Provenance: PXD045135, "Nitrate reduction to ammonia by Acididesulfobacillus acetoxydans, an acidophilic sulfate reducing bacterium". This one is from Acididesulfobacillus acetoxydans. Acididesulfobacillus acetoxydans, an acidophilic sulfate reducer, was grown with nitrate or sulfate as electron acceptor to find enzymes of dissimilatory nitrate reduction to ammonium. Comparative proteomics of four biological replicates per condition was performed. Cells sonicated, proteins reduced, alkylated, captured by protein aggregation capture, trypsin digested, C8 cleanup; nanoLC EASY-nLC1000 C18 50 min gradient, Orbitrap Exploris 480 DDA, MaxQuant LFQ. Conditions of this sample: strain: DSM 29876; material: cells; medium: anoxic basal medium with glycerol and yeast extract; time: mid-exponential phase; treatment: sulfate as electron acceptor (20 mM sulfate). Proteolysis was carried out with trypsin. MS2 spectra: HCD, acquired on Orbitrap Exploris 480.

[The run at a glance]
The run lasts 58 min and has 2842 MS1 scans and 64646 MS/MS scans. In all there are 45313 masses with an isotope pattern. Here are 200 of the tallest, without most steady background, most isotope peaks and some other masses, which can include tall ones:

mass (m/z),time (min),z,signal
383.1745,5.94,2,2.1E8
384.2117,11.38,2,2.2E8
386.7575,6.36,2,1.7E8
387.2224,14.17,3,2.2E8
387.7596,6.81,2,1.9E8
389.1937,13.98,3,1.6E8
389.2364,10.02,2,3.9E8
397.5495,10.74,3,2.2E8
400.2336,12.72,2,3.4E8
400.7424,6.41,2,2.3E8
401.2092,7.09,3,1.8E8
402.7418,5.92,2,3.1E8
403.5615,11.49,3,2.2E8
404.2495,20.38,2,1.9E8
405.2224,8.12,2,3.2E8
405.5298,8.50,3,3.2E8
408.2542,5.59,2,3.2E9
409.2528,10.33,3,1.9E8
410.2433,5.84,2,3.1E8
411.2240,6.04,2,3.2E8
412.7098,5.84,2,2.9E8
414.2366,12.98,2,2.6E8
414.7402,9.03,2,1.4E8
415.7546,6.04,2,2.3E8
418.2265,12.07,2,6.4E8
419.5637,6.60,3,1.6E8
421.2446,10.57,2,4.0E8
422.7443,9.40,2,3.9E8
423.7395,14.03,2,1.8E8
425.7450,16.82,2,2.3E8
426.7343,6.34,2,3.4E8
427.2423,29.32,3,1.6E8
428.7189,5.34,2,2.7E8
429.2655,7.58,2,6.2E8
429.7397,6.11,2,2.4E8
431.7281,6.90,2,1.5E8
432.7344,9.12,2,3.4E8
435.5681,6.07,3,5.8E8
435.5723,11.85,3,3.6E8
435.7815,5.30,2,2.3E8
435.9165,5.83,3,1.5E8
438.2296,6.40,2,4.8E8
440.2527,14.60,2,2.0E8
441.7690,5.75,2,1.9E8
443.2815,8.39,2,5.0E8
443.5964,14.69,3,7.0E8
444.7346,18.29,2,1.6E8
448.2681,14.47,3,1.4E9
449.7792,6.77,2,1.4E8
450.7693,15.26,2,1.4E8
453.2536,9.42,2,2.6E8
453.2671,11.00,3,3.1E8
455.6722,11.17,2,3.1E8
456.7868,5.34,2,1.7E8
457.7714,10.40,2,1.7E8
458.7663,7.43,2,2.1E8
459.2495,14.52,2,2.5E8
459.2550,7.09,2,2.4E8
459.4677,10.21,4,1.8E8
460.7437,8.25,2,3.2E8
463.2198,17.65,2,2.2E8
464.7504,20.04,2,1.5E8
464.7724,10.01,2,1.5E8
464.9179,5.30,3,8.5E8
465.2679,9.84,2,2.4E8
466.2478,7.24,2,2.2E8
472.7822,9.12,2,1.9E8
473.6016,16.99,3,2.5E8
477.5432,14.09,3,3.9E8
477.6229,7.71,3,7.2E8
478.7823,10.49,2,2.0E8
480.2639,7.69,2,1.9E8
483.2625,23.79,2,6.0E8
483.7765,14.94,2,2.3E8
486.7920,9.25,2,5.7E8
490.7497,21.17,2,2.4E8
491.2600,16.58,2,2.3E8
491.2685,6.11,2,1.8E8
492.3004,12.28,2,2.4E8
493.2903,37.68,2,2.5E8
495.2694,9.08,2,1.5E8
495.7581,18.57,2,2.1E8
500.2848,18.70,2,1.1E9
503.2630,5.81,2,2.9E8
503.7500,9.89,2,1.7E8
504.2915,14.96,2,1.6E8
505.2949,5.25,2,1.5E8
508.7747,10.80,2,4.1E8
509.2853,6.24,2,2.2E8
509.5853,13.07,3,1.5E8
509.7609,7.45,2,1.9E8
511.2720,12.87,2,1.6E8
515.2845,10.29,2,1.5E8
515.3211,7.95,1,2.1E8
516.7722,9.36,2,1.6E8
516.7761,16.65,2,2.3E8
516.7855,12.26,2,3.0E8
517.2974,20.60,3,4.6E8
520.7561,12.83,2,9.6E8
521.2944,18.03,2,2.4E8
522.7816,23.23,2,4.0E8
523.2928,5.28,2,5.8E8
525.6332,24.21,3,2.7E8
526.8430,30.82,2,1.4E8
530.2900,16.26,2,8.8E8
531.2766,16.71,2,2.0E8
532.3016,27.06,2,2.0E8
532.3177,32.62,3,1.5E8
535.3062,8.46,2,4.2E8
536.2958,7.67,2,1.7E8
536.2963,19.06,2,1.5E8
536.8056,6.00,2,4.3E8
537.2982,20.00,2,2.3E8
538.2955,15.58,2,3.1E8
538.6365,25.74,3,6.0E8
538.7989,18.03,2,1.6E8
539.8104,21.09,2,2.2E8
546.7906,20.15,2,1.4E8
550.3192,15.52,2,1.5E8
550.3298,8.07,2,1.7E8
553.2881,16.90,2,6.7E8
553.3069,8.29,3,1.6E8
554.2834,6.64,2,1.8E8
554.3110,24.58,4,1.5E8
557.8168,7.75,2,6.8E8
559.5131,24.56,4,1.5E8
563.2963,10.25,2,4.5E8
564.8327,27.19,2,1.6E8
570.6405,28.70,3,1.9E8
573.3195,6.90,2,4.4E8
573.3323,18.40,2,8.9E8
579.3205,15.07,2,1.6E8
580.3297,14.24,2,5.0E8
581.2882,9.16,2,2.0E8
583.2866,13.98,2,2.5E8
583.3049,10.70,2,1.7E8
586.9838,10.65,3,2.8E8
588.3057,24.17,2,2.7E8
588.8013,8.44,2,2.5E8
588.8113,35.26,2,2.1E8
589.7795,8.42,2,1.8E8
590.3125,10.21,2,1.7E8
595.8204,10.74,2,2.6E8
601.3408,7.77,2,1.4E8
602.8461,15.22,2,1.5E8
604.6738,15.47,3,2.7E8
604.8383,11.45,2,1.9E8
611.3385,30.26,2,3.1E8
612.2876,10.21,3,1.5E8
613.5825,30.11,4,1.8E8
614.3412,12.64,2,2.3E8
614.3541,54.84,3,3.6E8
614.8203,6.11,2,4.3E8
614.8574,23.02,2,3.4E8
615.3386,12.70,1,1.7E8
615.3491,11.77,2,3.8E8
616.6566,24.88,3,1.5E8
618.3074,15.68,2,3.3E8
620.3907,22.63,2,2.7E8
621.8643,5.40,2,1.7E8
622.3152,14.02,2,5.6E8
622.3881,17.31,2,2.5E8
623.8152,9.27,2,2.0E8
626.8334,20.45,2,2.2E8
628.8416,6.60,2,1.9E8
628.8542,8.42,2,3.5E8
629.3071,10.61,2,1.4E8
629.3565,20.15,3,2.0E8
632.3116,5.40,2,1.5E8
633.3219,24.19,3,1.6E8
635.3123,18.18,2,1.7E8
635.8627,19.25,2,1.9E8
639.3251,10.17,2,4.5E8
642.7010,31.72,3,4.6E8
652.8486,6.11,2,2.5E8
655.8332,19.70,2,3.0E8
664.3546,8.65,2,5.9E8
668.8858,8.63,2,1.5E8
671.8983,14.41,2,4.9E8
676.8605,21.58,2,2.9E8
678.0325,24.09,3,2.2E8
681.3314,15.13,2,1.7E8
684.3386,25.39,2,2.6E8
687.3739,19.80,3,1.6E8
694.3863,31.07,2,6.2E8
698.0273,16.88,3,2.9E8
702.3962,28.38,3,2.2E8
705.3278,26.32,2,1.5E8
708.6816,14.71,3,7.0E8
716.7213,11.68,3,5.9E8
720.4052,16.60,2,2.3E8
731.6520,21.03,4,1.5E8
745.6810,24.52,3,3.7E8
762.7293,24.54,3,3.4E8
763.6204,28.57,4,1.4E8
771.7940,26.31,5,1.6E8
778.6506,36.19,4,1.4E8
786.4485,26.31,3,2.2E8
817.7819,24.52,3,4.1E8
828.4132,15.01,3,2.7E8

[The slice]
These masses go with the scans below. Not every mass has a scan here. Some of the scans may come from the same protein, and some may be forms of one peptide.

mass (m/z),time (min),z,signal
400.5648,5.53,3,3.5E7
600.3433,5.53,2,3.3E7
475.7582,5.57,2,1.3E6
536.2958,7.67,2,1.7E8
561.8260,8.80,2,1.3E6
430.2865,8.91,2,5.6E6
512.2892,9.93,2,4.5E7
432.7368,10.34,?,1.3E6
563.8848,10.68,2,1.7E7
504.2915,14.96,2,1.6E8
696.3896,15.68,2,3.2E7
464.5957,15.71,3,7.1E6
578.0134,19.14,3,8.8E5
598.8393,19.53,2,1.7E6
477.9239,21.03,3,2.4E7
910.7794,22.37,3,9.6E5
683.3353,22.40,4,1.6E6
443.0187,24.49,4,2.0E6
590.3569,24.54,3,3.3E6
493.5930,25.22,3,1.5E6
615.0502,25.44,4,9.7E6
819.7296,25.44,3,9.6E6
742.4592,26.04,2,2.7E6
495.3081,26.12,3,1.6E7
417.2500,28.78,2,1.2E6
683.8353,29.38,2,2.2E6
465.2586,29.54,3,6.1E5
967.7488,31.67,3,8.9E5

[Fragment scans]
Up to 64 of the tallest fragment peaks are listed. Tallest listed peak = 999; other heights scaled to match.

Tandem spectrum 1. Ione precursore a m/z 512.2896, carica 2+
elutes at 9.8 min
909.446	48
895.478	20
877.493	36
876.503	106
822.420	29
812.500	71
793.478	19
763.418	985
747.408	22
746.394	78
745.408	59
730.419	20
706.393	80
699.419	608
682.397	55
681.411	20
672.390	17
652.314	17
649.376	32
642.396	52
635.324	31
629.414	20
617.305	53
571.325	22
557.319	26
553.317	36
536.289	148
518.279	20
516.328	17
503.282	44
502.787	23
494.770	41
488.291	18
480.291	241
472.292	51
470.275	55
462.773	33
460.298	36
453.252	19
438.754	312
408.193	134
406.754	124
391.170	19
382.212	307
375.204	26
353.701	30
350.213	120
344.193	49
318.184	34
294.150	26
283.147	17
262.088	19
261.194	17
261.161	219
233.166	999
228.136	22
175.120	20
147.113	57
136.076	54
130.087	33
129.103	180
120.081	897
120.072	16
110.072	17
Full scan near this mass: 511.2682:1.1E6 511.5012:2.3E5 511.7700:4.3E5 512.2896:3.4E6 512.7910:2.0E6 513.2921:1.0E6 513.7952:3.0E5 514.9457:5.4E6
Identified fragments:
ion	m/z
imm F	120.08
y1-H2O	129.10
y1-NH3	130.09
y1	147.11
int(LGG)	228.14
a2	233.17
b2	261.16
int(NM[Oxidation])	262.09
y2	294.15
b3	318.18
y3-CH4SO	344.19
y7-CH4SO++	350.21
y6++	353.70
b4	375.20
y7++	382.21
y3-NH3	391.17
y8-CH4SO++	406.75
y3	408.19
y8++	438.75
b5-H2O	470.28
y4-CH4SO	472.29
precursor-CH4SO++	480.29
b5	488.29
precursor-H2O++	503.28
y4-H2O	518.28
y4	536.29
y6-CH4SO	642.40
y5	649.38
y7-CH4SO	699.42
y6	706.39
y7-NH3	746.39
y7	763.42
y8-CH4SO	812.50
y8	876.50
Call: FLGGIKNM[Oxidation]K
Confidence in the match: very high, 99%

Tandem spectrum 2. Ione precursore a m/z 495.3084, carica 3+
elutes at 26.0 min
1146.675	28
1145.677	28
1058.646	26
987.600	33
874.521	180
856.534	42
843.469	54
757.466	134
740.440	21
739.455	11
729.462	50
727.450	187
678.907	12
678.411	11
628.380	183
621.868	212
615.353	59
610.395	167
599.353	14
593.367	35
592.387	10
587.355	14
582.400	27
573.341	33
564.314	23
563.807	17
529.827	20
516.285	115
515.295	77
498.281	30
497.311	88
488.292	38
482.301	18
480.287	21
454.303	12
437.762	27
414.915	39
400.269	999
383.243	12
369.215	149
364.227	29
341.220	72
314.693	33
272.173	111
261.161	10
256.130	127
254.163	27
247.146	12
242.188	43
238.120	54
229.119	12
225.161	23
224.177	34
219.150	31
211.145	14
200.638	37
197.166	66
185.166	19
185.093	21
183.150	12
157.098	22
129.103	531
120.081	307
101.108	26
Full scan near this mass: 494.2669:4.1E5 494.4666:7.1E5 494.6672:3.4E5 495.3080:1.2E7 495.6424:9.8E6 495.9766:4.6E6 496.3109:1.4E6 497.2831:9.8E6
Identified fragments:
ion	m/z
a1	101.11
imm F	120.08
y1-H2O	129.10
int(PS-CO)	157.10
int(LP-CO)	183.15
int(PS)	185.09
y3++	200.64
int(LP)	211.15
int(FV-CO)	219.15
b2-H2O	224.18
b2-NH3	225.16
int(ID)	229.12
int(PSA-H2O)	238.12
b2	242.19
int(FV)	247.15
int(PR)	254.16
int(PSA)	256.13
int(LF)	261.16
y5++	314.69
y6++	364.23
int(LPSA)	369.22
y3-NH3	383.24
y3	400.27
y11+++	414.92
y7++	437.76
b5-NH3	480.29
b5	497.31
y4	515.30
int(PSALF)	516.29
y9++	529.83
y10++	573.34
a6	582.40
b6-H2O	592.39
b6-NH3	593.37
b6	610.40
int(PSALFV)	615.35
y11++	621.87
y5	628.38
y12++	678.41
y12++ iso1	678.91
y6	727.45
b7-H2O	739.46
b7-NH3	740.44
b7	757.47
b8	856.53
y7	874.52
y8	987.60
y9	1058.65
y10	1145.68
y10 iso1	1146.68
Call: KLPSALFVIDPRK
Confidence in the match: very high, 99%

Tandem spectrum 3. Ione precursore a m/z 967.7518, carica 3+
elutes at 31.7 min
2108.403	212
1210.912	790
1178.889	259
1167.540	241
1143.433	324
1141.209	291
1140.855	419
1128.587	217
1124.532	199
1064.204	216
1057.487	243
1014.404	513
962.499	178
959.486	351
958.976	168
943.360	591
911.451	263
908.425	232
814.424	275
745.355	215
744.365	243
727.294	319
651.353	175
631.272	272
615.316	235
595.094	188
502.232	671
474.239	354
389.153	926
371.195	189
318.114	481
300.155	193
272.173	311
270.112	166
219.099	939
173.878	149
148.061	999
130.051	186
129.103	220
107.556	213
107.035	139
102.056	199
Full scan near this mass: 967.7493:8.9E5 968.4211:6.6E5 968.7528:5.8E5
Identified fragments:
ion	m/z
imm E	102.06
y1-H2O	130.05
y1	148.06
y2	219.10
int(DAI)	300.16
b3	318.11
int(ADAI)	371.20
b4	389.15
a5	474.24
b5	502.23
b6	615.32
y7	727.29
b7	744.37
y9	943.36
y10	1014.40
b10	1057.49
y11	1143.43
Call: MADAILEGQQGSLDEAEEASENTEAAAE and a sodium ion in place of a proton (+21.982 Da), position not fixed by the fragments
Confidence in the match: low, 40%

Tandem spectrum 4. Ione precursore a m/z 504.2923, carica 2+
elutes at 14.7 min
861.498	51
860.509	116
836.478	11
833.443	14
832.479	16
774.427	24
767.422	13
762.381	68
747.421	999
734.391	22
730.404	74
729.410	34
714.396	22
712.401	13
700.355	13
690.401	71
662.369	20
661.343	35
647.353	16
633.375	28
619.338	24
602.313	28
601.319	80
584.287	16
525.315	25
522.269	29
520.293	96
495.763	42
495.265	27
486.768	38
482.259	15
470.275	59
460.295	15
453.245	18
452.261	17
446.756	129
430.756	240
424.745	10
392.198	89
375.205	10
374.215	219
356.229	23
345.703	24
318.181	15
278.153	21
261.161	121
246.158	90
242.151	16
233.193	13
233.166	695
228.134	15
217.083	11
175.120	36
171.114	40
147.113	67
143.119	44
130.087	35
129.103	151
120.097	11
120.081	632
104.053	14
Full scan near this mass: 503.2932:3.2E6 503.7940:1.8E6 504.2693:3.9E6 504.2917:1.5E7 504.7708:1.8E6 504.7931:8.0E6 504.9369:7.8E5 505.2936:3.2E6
Relative to scan 1, this peptide measures about 15.99 Da lighter. Recurring here: scan 1's b2, b3, b4 and y1. Moved by the same mass: scan 1's y2 to 278.15, y3 to 392.20, y4 to 520.29, y5 to 633.38, y6 to 690.40.
Identified fragments:
ion	m/z
imm M	104.05
imm F	120.08
y1-H2O	129.10
y1-NH3	130.09
int(LG-CO)	143.12
y1	147.11
int(LG)	171.11
int(LGG)	228.13
a2	233.17
b2	261.16
y2	278.15
b3	318.18
y6++	345.70
int(IKN)	356.23
y7++	374.22
b4	375.21
y3	392.20
y8++	430.76
b5-H2O	470.28
y4	520.29
y5	633.38
y6	690.40
y7	747.42
y8	860.51
Call: FLGGIKNMK
Confidence in the match: very high, 99%

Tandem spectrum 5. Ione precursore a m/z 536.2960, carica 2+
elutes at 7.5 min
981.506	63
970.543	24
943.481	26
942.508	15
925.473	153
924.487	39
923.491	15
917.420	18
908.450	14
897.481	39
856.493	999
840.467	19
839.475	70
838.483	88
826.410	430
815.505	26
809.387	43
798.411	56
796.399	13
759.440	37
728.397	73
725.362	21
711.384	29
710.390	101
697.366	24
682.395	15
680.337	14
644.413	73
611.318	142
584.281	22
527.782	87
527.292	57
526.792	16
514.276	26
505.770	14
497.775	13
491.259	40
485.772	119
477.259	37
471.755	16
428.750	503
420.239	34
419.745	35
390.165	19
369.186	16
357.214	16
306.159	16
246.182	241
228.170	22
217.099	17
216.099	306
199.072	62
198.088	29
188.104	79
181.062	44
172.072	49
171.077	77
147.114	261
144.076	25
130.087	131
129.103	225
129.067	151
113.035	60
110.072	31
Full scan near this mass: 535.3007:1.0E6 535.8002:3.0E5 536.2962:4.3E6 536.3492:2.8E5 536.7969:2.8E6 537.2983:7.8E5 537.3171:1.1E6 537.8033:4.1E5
Identified fragments:
ion	m/z
y1-H2O	129.10
y1-NH3	130.09
y1	147.11
a2	188.10
b2-H2O	198.09
b2-NH3	199.07
b2	216.10
y2-H2O	228.17
y2	246.18
y3-H2O	357.21
y7-H2O++	419.75
y7-NH3++	420.24
y7++	428.75
y8-NH3++	477.26
y8++	485.77
precursor-H2O++	527.29
precursor-NH3++	527.78
b5	584.28
int(PDRLE)	611.32
y5	644.41
b6-NH3	680.34
b6	697.37
int(PDRLEV)	710.39
y6	759.44
a7	798.41
b7-NH3	809.39
b7	826.41
y7-H2O	838.48
y7	856.49
a8	897.48
b8-NH3	908.45
b8	925.47
y8	970.54
Call: TNPDRLEVK
Confidence in the match: very high, 99%

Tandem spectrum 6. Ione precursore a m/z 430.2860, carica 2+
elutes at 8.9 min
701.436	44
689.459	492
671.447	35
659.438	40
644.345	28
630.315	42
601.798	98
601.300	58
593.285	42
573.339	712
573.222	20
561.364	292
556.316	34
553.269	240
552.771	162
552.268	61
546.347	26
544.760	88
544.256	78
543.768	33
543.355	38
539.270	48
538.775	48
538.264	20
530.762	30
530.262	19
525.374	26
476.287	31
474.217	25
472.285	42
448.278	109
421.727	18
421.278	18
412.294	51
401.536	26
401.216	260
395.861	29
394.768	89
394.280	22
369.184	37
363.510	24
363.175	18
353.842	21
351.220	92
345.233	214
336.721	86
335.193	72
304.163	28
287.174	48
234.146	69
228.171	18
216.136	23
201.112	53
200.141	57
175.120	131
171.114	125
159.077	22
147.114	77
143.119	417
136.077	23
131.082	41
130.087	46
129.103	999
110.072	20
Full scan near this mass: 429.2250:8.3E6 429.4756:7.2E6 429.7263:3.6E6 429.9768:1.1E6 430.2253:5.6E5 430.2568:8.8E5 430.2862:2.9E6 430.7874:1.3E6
Identified fragments:
ion	m/z
y1-H2O	129.10
y1-NH3	130.09
a2	143.12
y1	147.11
b2	171.11
y2-H2O	216.14
y2	234.15
y3	335.19
y6-NH3++	336.72
y6++	345.23
b4-H2O	394.28
y7++	394.77
b4	412.29
precursor-H2O++	421.28
y4	448.28
b5	525.37
y5-H2O	543.36
y5	561.36
y6-H2O	671.45
y6	689.46
Call: AVKLLTSK
Confidence in the match: very high, 99%

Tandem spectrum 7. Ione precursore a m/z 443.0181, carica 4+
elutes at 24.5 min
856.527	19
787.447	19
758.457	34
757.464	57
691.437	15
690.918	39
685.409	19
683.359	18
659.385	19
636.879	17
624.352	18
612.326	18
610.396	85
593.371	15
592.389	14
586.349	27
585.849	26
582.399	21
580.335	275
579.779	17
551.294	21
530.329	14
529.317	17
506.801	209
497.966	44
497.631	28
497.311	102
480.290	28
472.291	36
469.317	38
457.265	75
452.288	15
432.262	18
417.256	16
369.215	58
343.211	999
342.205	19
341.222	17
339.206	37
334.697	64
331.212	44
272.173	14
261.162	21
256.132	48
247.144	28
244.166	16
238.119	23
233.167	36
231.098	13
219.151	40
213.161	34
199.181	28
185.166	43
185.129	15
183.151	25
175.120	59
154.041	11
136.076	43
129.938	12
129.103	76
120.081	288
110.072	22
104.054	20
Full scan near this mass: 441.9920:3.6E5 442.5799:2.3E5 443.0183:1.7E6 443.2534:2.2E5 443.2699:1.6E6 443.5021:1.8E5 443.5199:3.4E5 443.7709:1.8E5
Compared with scan 2, this peptide measures about 285.14 Da heavier. Shared peaks include scan 2's b5, b6, b7 and b8. Shifted by that mass, divided by the ion's charge: scan 2's y3 to 685.41 (y5 here), y3++ to 343.21 (y5++ here), y5++ to 457.27 (y7++ here), y6++ to 506.80 (y8++ here), y7++ to 580.34 (y9++ here).
Identified fragments:
ion	m/z
imm F	120.08
y1	175.12
int(AL)	185.13
int(VI-CO)	185.17
int(VI)	213.16
int(FV-CO)	219.15
int(LF-CO)	233.17
int(PSA-H2O)	238.12
int(FV)	247.14
int(PSA)	256.13
int(LF)	261.16
y5-NH3++	334.70
y5++	343.21
int(LPSA)	369.22
y3	432.26
y7++	457.27
a5	469.32
b5	497.31
y8++	506.80
y9++	580.34
a6	582.40
b6-H2O	592.39
b6-NH3	593.37
b6	610.40
y10++	636.88
y5	685.41
b7	757.46
b8	856.53
Call: KLPSALFVIDPRKER
Confidence in the match: very high, 99%

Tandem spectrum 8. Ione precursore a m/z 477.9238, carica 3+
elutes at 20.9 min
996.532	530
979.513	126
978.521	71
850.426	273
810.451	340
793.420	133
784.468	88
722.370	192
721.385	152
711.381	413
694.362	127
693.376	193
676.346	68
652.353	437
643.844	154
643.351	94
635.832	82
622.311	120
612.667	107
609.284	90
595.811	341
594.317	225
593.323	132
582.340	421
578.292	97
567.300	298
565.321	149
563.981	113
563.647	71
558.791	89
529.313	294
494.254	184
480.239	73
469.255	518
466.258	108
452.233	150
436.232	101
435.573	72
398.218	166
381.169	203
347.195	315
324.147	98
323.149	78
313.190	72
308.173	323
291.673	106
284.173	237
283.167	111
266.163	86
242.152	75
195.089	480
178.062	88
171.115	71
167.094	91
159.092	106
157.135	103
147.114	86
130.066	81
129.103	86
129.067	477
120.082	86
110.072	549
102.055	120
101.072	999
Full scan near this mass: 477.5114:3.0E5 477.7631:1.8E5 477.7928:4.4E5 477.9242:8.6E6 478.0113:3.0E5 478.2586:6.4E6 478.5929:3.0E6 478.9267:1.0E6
Identified fragments:
ion	m/z
a2	101.07
imm E	102.06
imm H	110.07
b2	129.07
y1-H2O	129.10
y1	147.11
imm W	159.09
int(GH-CO)	167.09
int(LG)	171.12
int(GH)	195.09
b3	242.15
y2-H2O	266.16
y2	284.17
y5++	291.67
int(LGH)	308.17
int(ANH)	323.15
int(HW)	324.15
int(GHW)	381.17
y3	398.22
b5	436.23
y4-NH3	452.23
y4	469.26
int(GHWV)	480.24
int(LGHW)	494.25
y9-NH3++	558.79
y9++	567.30
y5	582.34
a6	594.32
y10++	595.81
b6	622.31
y11-H2O++	643.35
y11-NH3++	643.84
y11++	652.35
y6-H2O	693.38
y6-NH3	694.36
y6	711.38
b7	721.39
y7-NH3	793.42
y7	810.45
b8	850.43
y8-H2O	978.52
y8-NH3	979.51
y8	996.53
Call: GALGHWVEIANHK
Confidence in the match: very high, 99%

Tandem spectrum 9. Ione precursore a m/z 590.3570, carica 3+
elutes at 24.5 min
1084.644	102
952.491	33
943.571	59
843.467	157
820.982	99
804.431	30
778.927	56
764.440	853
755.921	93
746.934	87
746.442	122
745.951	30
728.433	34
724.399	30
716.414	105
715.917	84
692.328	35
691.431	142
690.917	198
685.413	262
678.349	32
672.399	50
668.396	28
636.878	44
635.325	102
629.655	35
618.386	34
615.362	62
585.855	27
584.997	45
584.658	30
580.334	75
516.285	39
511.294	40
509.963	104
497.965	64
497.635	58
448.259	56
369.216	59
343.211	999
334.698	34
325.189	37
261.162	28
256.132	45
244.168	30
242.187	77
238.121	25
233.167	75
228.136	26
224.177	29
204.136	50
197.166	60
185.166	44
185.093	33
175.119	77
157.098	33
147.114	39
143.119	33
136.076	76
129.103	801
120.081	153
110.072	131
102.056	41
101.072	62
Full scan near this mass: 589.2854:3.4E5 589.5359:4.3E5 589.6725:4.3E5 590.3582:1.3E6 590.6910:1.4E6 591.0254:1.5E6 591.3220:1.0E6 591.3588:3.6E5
Same neutral mass as scan 7, in a different charge state and at about the same time. The peaks in common include that scan's y1, y5, y5++, y9++ and y10++.
Identified fragments:
ion	m/z
imm E	102.06
imm F	120.08
int(PS-CO)	157.10
y1	175.12
int(PS)	185.09
b2-H2O	224.18
int(LF-CO)	233.17
int(PSA-H2O)	238.12
b2	242.19
int(PSA)	256.13
int(LF)	261.16
y5-NH3++	334.70
y5++	343.21
int(LPSA)	369.22
y7-H2O++	448.26
y13+++	509.96
int(PSALF)	516.29
y9++	580.33
y10++	636.88
y11++	672.40
y5	685.41
y12++	715.92
y12++ iso1	716.41
y13-NH3++	755.92
y13++	764.44
y14++	820.98
b10	1084.64
Call: KLPSALFVIDPRKER
Confidence in the match: very high, 99%

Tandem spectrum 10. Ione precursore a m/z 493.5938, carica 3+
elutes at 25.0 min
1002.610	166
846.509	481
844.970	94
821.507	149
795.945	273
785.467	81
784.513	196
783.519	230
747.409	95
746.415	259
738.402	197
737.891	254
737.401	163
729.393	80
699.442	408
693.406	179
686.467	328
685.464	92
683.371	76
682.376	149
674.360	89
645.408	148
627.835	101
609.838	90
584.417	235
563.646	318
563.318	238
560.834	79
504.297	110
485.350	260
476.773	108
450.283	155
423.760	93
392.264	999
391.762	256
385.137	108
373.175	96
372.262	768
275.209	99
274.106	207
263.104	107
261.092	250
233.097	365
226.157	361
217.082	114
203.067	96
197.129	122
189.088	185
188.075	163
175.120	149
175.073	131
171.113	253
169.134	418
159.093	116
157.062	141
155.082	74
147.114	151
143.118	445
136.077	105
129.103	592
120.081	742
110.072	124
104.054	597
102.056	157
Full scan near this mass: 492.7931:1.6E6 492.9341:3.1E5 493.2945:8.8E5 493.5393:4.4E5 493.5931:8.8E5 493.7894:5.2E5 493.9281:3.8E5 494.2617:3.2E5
Identified fragments:
ion	m/z
imm E	102.06
imm M	104.05
imm F	120.08
y1-H2O	129.10
y1	147.11
a2	233.10
b2	261.09
int(SEG)	274.11
y2	275.21
y3	372.26
int(SEGV)	373.18
y7++	423.76
y4	485.35
y5	584.42
y11++	609.84
y12++	674.36
y6	699.44
y7	846.51
y9	1002.61
Call: MESEGVFDVLPKK
Confidence in the match: very high, 99%

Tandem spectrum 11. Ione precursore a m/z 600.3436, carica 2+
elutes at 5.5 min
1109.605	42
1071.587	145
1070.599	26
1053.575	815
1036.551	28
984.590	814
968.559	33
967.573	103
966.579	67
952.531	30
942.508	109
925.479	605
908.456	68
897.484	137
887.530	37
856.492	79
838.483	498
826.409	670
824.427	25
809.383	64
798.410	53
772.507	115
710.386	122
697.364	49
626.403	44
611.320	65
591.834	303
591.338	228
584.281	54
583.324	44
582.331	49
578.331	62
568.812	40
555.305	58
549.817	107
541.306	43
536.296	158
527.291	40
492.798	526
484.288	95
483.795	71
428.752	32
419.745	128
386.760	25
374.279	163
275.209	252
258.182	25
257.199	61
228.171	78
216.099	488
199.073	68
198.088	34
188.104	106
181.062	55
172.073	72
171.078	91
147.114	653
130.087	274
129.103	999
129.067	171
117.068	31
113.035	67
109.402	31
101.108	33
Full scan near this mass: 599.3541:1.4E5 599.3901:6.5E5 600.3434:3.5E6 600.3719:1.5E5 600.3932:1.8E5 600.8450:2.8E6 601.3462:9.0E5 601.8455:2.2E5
Against scan 5, the neutral mass is about 128.10 Da heavier. The peaks in common include scan 5's b2, b5, b6, b7, b8 and y1. Shifted by that mass, divided by the ion's charge: scan 5's y2 to 374.28 (y3 here), y5 to 772.51 (y6 here), y6 to 887.53 (y7 here), y7 to 984.59 (y8 here), y7++ to 492.80 (y8++ here).
Identified fragments:
ion	m/z
imm K	101.11
y1-H2O	129.10
y1-NH3	130.09
y1	147.11
a2	188.10
b2-H2O	198.09
b2-NH3	199.07
b2	216.10
int(VK)	228.17
y2-H2O	257.20
y2-NH3	258.18
y2	275.21
y3	374.28
y6++	386.76
y8-H2O++	483.80
y8-NH3++	484.29
y8++	492.80
b9++	527.29
y9-NH3++	541.31
y9++	549.82
b5	584.28
precursor-H2O++	591.34
precursor-NH3++	591.83
int(PDRLE)	611.32
b6	697.36
int(PDRLEV)	710.39
y6	772.51
a7	798.41
b7-NH3	809.38
b7	826.41
y7	887.53
a8	897.48
b8-NH3	908.46
b8	925.48
y8-H2O	966.58
y8	984.59
b9-NH3	1036.55
b9	1053.58
Call: TNPDRLEVKK
Confidence in the match: very high, 99%

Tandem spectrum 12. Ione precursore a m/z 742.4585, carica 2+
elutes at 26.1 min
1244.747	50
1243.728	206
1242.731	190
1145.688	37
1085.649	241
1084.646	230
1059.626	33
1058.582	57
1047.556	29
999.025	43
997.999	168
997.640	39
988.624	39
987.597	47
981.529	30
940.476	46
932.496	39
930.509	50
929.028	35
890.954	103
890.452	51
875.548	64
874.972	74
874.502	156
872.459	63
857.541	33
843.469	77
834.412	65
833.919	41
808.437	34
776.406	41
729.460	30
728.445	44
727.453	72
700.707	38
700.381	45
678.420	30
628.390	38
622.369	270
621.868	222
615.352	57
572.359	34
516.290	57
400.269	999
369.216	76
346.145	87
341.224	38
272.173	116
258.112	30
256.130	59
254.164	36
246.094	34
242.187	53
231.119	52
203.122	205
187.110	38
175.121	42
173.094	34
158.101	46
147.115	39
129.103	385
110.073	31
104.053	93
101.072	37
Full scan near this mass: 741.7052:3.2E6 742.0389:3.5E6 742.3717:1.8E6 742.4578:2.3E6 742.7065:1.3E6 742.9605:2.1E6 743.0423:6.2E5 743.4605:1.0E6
Same neutral mass as scan 2, in a different charge state and at about the same time. The peaks in common include scan 2's y3, y5, y6, y7, y8, y10, y11++ and y12++.
Identified fragments:
ion	m/z
y1-H2O	129.10
y1	147.12
b2	242.19
int(PSA)	256.13
int(LPSA)	369.22
y3	400.27
int(PSALFV)	615.35
y11++	621.87
y11++ iso1	622.37
y5	628.39
y12++	678.42
y6	727.45
y7	874.50
y8	987.60
b10	1084.65
b10 iso1	1085.65
y10	1145.69
y11	1242.73
y11 iso1	1243.73
Call: KLPSALFVIDPRK
Confidence in the match: very high, 99%

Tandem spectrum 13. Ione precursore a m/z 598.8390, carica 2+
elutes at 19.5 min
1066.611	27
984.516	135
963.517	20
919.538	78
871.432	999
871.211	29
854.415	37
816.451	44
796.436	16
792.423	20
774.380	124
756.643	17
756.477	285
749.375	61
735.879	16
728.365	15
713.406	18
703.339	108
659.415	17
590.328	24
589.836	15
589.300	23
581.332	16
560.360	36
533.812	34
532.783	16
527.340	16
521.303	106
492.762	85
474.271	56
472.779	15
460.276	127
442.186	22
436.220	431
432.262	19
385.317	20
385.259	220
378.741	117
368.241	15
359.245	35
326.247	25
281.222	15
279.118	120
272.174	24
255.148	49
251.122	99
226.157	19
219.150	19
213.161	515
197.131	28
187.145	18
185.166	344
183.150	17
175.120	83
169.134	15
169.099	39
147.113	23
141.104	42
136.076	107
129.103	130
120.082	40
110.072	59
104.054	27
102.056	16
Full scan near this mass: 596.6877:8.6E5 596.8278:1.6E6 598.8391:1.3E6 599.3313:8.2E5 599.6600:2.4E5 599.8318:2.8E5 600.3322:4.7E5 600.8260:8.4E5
Identified fragments:
ion	m/z
int(PA-CO)	141.10
int(PA)	169.10
y1	175.12
a2	185.17
b2	213.16
b3	326.25
y3	359.25
y8++	436.22
y4	474.27
y9++	492.76
y5	589.30
precursor-H2O++	589.84
precursor-NH3++	590.33
y6	703.34
y7	774.38
y8-NH3	854.42
y8	871.43
y9	984.52
Call: VIIPANDDAIR
Confidence in the match: very high, 99%

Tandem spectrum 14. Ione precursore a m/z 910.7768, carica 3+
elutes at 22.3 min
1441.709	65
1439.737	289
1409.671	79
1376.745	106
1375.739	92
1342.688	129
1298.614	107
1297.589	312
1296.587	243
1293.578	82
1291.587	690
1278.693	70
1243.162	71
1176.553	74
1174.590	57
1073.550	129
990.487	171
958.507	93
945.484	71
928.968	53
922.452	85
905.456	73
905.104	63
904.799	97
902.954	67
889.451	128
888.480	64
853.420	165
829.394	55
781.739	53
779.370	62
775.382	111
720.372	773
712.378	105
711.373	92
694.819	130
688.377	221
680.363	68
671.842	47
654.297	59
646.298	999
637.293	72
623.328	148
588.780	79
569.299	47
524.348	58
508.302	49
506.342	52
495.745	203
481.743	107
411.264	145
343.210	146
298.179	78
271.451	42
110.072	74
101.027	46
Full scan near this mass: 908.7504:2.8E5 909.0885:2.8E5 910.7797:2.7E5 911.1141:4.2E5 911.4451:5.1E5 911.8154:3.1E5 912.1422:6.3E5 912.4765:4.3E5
Identified fragments:
ion	m/z
imm H	110.07
y3	343.21
b8++	495.75
b4	508.30
b9++	588.78
b5	623.33
b10-H2O++	637.29
b10++	646.30
y14++	671.84
y15-CH4SO++	688.38
b11++	694.82
y15-H2O++	711.37
y15++	720.37
y7	775.38
b14++	829.39
b7	853.42
precursor-CH4SO+++	889.45
precursor-NH3+++	905.10
y9	945.48
b8	990.49
y11	1073.55
y12	1174.59
b9	1176.55
y14-CH4SO	1278.69
b10	1291.59
y14	1342.69
y15-CH4SO	1375.74
y15-CH4SO iso1	1376.75
y15	1439.74
Call: TRIHDTEHWDPPATGAGIGM[Oxidation]IDAPR
Confidence in the match: very high, 99%

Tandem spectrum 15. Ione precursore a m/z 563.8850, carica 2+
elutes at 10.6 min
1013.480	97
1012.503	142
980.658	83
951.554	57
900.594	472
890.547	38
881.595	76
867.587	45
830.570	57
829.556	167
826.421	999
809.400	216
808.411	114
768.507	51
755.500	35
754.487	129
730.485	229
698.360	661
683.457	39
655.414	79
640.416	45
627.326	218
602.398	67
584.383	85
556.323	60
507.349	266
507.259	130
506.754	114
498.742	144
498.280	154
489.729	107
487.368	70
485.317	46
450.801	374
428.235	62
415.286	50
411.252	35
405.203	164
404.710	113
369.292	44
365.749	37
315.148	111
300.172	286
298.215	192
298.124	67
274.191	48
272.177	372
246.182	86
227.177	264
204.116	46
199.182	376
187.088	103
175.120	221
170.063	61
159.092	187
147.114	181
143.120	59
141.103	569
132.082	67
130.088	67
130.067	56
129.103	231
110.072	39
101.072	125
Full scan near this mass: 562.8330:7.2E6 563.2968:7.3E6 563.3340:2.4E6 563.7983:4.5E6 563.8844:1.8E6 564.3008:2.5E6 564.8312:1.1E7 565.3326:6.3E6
Identified fragments:
ion	m/z
y1-H2O	129.10
y1-NH3	130.09
y1	147.11
a2	199.18
b2	227.18
y2	246.18
b3	298.22
y6++	365.75
y7++	415.29
y8++	450.80
y4	487.37
y9++	507.35
y5-H2O	584.38
y5	602.40
b6	640.42
y6	730.49
b7	768.51
y7	829.56
b8	881.60
y8	900.59
b9	980.66
Call: LLAVKDKIVK
Confidence in the match: very high, 99%
Apparently also in the isolation window: IWQAESHVR, 2+, precursor 563.30. Ions: y1 175.12, y2 274.19, b2 300.17, y3 411.25, b3 428.24, y4 498.28, y5 627.33, y6 698.36, y7 826.42, y8 1012.50

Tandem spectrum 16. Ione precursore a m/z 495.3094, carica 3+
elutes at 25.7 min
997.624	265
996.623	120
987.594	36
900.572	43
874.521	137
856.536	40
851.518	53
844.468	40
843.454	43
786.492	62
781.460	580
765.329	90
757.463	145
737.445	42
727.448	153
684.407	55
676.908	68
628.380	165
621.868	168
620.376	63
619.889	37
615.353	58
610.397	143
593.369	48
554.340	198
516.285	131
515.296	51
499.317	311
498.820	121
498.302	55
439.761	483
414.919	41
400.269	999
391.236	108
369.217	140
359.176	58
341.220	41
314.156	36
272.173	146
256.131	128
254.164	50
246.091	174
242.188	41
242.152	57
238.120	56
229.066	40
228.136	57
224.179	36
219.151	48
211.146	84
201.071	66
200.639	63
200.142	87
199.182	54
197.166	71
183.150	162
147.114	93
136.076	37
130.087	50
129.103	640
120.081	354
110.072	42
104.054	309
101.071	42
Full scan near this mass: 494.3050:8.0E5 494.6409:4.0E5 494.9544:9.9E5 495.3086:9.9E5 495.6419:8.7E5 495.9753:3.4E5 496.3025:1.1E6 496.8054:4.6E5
The same precursor as scan 2 and at about the same time. The peaks in common include scan 2's y3, y3++, y4, y5, y6, y7, y8 and y11++.
Identified fragments:
ion	m/z
imm F	120.08
y1-H2O	129.10
y1-NH3	130.09
y1	147.11
y3++	200.64
b2-H2O	224.18
int(PSA-H2O)	238.12
b2	242.19
int(PSA)	256.13
int(LPSA)	369.22
y3	400.27
y4	515.30
int(PSALF)	516.29
b6-NH3	593.37
b6	610.40
int(PSALFV)	615.35
y11++	621.87
y5	628.38
y6	727.45
b7	757.46
b8	856.54
y7	874.52
y8	987.59
Call: KLPSALFVIDPRK
Confidence in the match: very high, 99%

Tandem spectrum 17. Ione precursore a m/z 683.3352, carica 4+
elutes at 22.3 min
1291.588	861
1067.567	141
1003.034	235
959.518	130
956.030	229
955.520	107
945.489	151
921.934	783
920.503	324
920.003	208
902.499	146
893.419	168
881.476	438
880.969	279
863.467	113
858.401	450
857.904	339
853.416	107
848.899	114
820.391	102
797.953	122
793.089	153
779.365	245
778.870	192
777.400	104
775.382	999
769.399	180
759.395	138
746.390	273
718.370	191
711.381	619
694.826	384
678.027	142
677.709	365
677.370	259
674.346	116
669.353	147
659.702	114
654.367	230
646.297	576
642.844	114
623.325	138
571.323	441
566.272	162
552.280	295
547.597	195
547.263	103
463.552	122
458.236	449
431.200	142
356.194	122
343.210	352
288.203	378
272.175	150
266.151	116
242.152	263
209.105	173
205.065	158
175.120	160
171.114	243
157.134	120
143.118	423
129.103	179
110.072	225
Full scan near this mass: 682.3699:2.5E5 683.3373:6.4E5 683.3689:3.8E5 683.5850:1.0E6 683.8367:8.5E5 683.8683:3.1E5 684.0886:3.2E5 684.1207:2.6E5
The same neutral mass as scan 14, at another charge and at about the same time. Recurring here: scan 14's b5, b7, b10, b10++, b11++, y3, y7 and y9.
Identified fragments:
ion	m/z
imm H	110.07
int(GI-CO)	143.12
int(GI)	171.11
y1	175.12
int(GM[Oxidation])	205.07
int(AGI)	242.15
int(PPA)	266.15
y2	272.18
y3	343.21
b10+++	431.20
y4	458.24
b11+++	463.55
y5	571.32
b5	623.33
b10++	646.30
b11++	694.83
y7-CH4SO	711.38
y7	775.38
b13++	778.87
b13++ iso1	779.37
b23+++	820.39
b15-H2O++	848.90
b7	853.42
b15++	857.90
b15++ iso1	858.40
b16++	893.42
b17++	921.93
y9	945.49
b10	1291.59
Call: TRIHDTEHWDPPATGAGIGM[Oxidation]IDAPR
Confidence in the match: very high, 99%

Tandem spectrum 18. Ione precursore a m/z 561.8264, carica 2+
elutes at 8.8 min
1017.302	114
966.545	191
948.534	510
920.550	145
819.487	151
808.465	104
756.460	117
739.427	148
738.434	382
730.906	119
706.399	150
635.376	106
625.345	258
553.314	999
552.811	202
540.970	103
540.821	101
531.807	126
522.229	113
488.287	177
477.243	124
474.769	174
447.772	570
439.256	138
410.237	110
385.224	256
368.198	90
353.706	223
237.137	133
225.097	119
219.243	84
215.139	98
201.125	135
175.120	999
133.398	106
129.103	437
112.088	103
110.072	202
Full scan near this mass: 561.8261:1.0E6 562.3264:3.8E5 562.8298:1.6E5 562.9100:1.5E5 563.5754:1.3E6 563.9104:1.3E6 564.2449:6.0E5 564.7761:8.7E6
Identified fragments:
ion	m/z
imm H	110.07
imm R-NH3	112.09
y1	175.12
a2	201.13
b6++	353.71
b3-NH3	368.20
b3	385.22
y7-NH3++	439.26
y7++	447.77
b8++	474.77
y4	488.29
precursor-H2O++	552.81
precursor-NH3++	553.31
y5	625.35
b5	635.38
b6	706.40
y6	738.43
b7	819.49
b8	948.53
Call: VERLHALER
Confidence in the match: very high, 99%

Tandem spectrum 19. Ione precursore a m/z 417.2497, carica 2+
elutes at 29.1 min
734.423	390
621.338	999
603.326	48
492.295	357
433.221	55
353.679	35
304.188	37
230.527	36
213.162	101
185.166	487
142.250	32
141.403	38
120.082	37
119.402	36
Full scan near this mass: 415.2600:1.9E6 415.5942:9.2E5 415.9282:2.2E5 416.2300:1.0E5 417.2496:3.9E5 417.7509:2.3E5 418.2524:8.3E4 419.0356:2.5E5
Identified fragments:
ion	m/z
imm F	120.08
a2	185.17
b2	213.16
int(EFR)	433.22
y4	492.30
y5-H2O	603.33
y5	621.34
y6	734.42
Call: VLEFRIG
Confidence in the match: very high, 98%

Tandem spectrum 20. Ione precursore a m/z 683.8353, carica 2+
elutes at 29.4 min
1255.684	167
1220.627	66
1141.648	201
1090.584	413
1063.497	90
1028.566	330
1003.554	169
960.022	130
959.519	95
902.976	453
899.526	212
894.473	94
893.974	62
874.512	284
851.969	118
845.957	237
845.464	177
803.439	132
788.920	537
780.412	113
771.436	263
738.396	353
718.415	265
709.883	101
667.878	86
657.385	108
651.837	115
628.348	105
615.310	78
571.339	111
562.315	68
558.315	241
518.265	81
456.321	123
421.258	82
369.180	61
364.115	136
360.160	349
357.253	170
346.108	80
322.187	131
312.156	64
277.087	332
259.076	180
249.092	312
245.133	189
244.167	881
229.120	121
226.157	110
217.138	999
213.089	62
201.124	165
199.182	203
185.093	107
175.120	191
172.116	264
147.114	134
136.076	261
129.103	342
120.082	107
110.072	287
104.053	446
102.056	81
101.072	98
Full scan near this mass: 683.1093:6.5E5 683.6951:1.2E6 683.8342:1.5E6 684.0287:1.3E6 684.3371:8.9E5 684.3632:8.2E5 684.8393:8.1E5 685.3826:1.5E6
Identified fragments:
ion	m/z
imm E	102.06
imm M	104.05
imm F	120.08
y1-H2O	129.10
y1	147.11
b2-CH4SO	213.09
y2-H2O	226.16
y2	244.17
a2	249.09
b2-H2O	259.08
b2	277.09
b3-H2O	346.11
y3	357.25
b3	364.12
y4	456.32
precursor-CH4SO++	651.84
y6	718.42
y8	874.51
y9	1003.55
y10	1090.58
Call: M[Oxidation]ESEGVFDVLPK
Confidence in the match: very high, 99%

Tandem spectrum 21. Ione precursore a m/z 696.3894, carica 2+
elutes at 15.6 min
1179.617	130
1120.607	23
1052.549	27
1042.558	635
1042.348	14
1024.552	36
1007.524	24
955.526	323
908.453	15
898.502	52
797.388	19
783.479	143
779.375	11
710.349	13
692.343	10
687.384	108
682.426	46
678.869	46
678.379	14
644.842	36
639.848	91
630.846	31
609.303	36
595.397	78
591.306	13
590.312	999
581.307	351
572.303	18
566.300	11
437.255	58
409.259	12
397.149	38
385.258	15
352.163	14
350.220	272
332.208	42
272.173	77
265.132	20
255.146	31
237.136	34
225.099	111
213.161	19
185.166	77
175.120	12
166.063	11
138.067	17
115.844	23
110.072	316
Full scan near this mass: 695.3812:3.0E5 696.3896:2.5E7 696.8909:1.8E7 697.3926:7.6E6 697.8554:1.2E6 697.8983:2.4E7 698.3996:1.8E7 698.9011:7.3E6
Identified fragments:
ion	m/z
imm H	110.07
y1	175.12
a2	185.17
b2	213.16
int(HS)	225.10
int(VH)	237.14
y2-NH3	255.15
y2	272.17
b3-H2O	332.21
b3	350.22
y3	385.26
int(HSGD)	397.15
a4	409.26
b4	437.26
y11-H2O++	581.31
y11++	590.31
y5	595.40
b6	609.30
y12-H2O++	630.85
y12++	639.85
y6	682.43
precursor-H2O++	687.38
b7-H2O	692.34
b7	710.35
b8-H2O	779.38
y7	783.48
b8	797.39
y8	898.50
y9	955.53
b10	1007.52
y10-H2O	1024.55
y10	1042.56
b11	1120.61
y11	1179.62
Call: LVHSGDTSPLLPR
Confidence in the match: very high, 99%

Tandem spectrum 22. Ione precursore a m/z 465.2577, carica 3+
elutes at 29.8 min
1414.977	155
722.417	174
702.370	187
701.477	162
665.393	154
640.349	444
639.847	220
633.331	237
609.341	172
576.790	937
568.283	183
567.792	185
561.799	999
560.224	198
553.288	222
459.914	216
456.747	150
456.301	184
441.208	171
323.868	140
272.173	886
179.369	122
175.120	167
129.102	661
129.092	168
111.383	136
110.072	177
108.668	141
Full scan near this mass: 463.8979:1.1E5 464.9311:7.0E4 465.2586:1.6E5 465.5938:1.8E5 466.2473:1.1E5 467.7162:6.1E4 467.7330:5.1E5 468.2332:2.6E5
Identified fragments:
ion	m/z
y1	175.12
y2	272.17
b10-NH3++	553.29
b10++	561.80
y10-H2O++	567.79
y10-NH3++	568.28
y10++	576.79
y11++	633.33
Call: KLPSALFVIDPR, carrying a calcium ion in place of two protons (+37.947 Da) at an undetermined site
Confidence in the match: low, 40%

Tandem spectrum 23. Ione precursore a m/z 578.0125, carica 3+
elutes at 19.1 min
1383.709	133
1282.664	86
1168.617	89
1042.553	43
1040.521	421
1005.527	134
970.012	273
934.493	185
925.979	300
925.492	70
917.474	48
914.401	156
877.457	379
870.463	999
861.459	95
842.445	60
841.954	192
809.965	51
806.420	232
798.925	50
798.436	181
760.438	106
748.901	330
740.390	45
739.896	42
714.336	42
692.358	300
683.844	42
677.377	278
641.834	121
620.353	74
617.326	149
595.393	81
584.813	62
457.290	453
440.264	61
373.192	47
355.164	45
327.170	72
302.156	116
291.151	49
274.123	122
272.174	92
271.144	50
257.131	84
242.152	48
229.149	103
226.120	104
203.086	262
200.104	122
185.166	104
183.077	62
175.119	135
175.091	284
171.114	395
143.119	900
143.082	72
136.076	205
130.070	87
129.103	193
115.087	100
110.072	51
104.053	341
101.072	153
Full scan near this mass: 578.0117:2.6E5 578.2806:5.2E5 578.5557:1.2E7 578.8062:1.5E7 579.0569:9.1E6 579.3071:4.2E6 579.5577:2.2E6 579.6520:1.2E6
Relative to scan 21, the neutral mass is about 340.25 Da heavier. Recurring here: scan 21's y1, y2, y5 and y10. Shifted by that mass, divided by the ion's charge: that scan's y11++ to 760.44 (y14++ here), y12++ to 809.97 (y15++ here).
Identified fragments:
ion	m/z
imm H	110.07
y1	175.12
a2	185.17
y2	272.17
y5	595.39
y14++	760.44
y15++	809.97
y10	1042.55
Call: IVKLVHSGDTSPLLPR
Confidence in the match: high, 90%
Apparently also in the isolation window: AVMAAQGSVLTNKYAEGYPGKR, 4+, precursor 578.55. Ions: b2 171.11, b3 302.16, b4 373.19, y4 457.29, y5 620.35, y6 677.38, y7 806.42, y8 877.46, y9 1040.52, y10 1168.62, y11 1282.66, y12 1383.71

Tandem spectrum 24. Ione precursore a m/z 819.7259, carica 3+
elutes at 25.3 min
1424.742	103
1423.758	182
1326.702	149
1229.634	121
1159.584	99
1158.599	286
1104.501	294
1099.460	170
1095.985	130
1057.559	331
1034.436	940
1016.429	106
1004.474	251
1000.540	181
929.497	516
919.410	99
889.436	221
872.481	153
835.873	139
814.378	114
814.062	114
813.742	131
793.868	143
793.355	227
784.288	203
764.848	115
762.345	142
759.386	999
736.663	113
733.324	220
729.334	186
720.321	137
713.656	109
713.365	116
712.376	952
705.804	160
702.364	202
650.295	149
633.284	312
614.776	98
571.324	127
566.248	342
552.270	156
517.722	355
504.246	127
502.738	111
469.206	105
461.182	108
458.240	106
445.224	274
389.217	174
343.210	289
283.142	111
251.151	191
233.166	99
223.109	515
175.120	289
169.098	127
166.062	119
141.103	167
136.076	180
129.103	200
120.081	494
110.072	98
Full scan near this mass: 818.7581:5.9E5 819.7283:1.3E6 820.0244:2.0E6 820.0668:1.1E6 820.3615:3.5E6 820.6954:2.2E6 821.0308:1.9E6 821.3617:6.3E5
Relative to scan 17, this peptide measures about 273.16 Da lighter. The peaks in common include that scan's y1, y3, y4 and y5.
Identified fragments:
ion	m/z
imm H	110.07
int(PA-CO)	141.10
int(PA)	169.10
y1	175.12
b2	251.15
y3	343.21
y4	458.24
b8++	517.72
b9++	566.25
y5	571.32
b10++	614.78
b11++	650.30
y6	702.36
y15++	712.38
b13-H2O++	720.32
b13++	729.33
b6	733.32
y7	759.39
b14++	764.85
b15++	793.36
precursor-NH3+++	814.06
y8	872.48
b7	919.41
y9	929.50
y10	1000.54
b8-H2O	1016.43
b8	1034.44
y11	1057.56
y12	1158.60
y13	1229.63
y14	1326.70
y15	1423.76
Call: IHDTEHWDPPATGAGIGMIDAPR
Confidence in the match: very high, 99%

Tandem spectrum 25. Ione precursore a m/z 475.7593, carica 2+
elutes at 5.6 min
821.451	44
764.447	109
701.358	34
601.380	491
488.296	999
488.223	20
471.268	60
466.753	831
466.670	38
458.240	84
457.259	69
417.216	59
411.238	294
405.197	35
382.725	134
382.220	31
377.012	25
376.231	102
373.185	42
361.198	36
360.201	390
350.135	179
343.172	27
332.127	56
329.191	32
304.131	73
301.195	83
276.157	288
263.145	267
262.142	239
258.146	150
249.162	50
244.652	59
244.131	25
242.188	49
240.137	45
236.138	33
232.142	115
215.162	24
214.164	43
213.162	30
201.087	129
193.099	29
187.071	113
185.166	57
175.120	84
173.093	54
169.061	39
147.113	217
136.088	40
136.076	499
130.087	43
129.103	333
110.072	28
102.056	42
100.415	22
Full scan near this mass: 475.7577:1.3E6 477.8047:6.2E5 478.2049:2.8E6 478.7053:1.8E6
Identified fragments:
ion	m/z
a1	102.06
imm Y	136.08
b2-H2O	169.06
y1	175.12
b2	187.07
y2	232.14
y4-NH3++	236.14
int(IK)	242.19
y4++	244.65
y5++	301.20
b3-H2O	332.13
y3-NH3	343.17
b3	350.14
y3	360.20
y6++	382.73
y7++	411.24
precursor-H2O++	466.75
y4-NH3	471.27
y4	488.30
y5	601.38
b6-H2O	701.36
y6	764.45
Call: EGYIKQGR
Confidence in the match: very high, 99%

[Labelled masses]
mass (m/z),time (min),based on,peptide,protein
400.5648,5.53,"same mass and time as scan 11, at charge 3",TNPDRLEVKK,rpmG
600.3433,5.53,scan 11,TNPDRLEVKK,rpmG
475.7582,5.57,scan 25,EGYIKQGR,Ferredoxin hydrogenase (A0A8S0WWC6)
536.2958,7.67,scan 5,TNPDRLEVK,rpmG
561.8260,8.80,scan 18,VERLHALER,rpsB
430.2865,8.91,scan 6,AVKLLTSK,rpsB
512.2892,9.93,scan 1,FLGGIKNM[Oxidation]K,rpsB
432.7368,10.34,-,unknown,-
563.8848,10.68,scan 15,LLAVKDKIVK,Ferredoxin hydrogenase (A0A8S0WWC6)
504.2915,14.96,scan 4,FLGGIKNMK,rpsB
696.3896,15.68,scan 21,LVHSGDTSPLLPR,Ferredoxin hydrogenase (A0A8S0WWC6)
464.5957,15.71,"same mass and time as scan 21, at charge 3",LVHSGDTSPLLPR,Ferredoxin hydrogenase (A0A8S0WWC6)
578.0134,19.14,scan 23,IVKLVHSGDTSPLLPR,Ferredoxin hydrogenase (A0A8S0WWC6)
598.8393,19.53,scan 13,VIIPANDDAIR,rpsB
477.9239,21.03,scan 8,GALGHWVEIANHK,Ferredoxin hydrogenase (A0A8S0WWC6)
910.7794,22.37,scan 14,TRIHDTEHWDPPATGAGIGM[Oxidation]IDAPR,Ferredoxin hydrogenase (A0A8S0WWC6)
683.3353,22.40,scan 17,TRIHDTEHWDPPATGAGIGM[Oxidation]IDAPR,Ferredoxin hydrogenase (A0A8S0WWC6)
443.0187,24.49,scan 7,KLPSALFVIDPRKER,rpsB
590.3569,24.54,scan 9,KLPSALFVIDPRKER,rpsB
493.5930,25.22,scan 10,MESEGVFDVLPKK,rpsB
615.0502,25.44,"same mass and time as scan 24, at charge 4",IHDTEHWDPPATGAGIGMIDAPR,Ferredoxin hydrogenase (A0A8S0WWC6)
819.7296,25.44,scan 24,IHDTEHWDPPATGAGIGMIDAPR,Ferredoxin hydrogenase (A0A8S0WWC6)
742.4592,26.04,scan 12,KLPSALFVIDPRK,rpsB
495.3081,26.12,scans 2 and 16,KLPSALFVIDPRK,rpsB
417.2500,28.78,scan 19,VLEFRIG,Ferredoxin hydrogenase (A0A8S0WWC6)
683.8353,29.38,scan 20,M[Oxidation]ESEGVFDVLPK,rpsB
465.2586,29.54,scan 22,"KLPSALFVIDPR and a calcium ion in place of two protons (+37.947 Da), position not fixed by the fragments (only a guess)","rpsB, if the peptide is right"
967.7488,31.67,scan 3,MADAILEGQQGSLDEAEEASENTEAAAE + a sodium ion in place of a proton (+21.982 Da) (site open) (only a guess),"rpsB, if the peptide is right"

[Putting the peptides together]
- Scans 1, 2, 4, 6, 7, 9, 10, 12, 13, 16, 18 and 20: 8 peptides of Small ribosomal subunit protein uS2 (rpsB, A0A8S0Y3Y4). These scans cover residues 111-132, 147-170 and 198-216 of its 244 residues. Scans 3 and 22 may belong here too.
- Scans 5 and 11: 2 peptides of Large ribosomal subunit protein bL33 (rpmG, A0A8S0XAM7). These scans cover residues 25-34 of its 49 residues.
- Scans 8, 14, 15, 17, 19, 21, 23, 24 and 25: 8 peptides of Ferredoxin hydrogenase (DEACI_0833, A0A8S0WWC6). These scans cover residues 132-154, 399-444 and 513-519 of its 519 residues.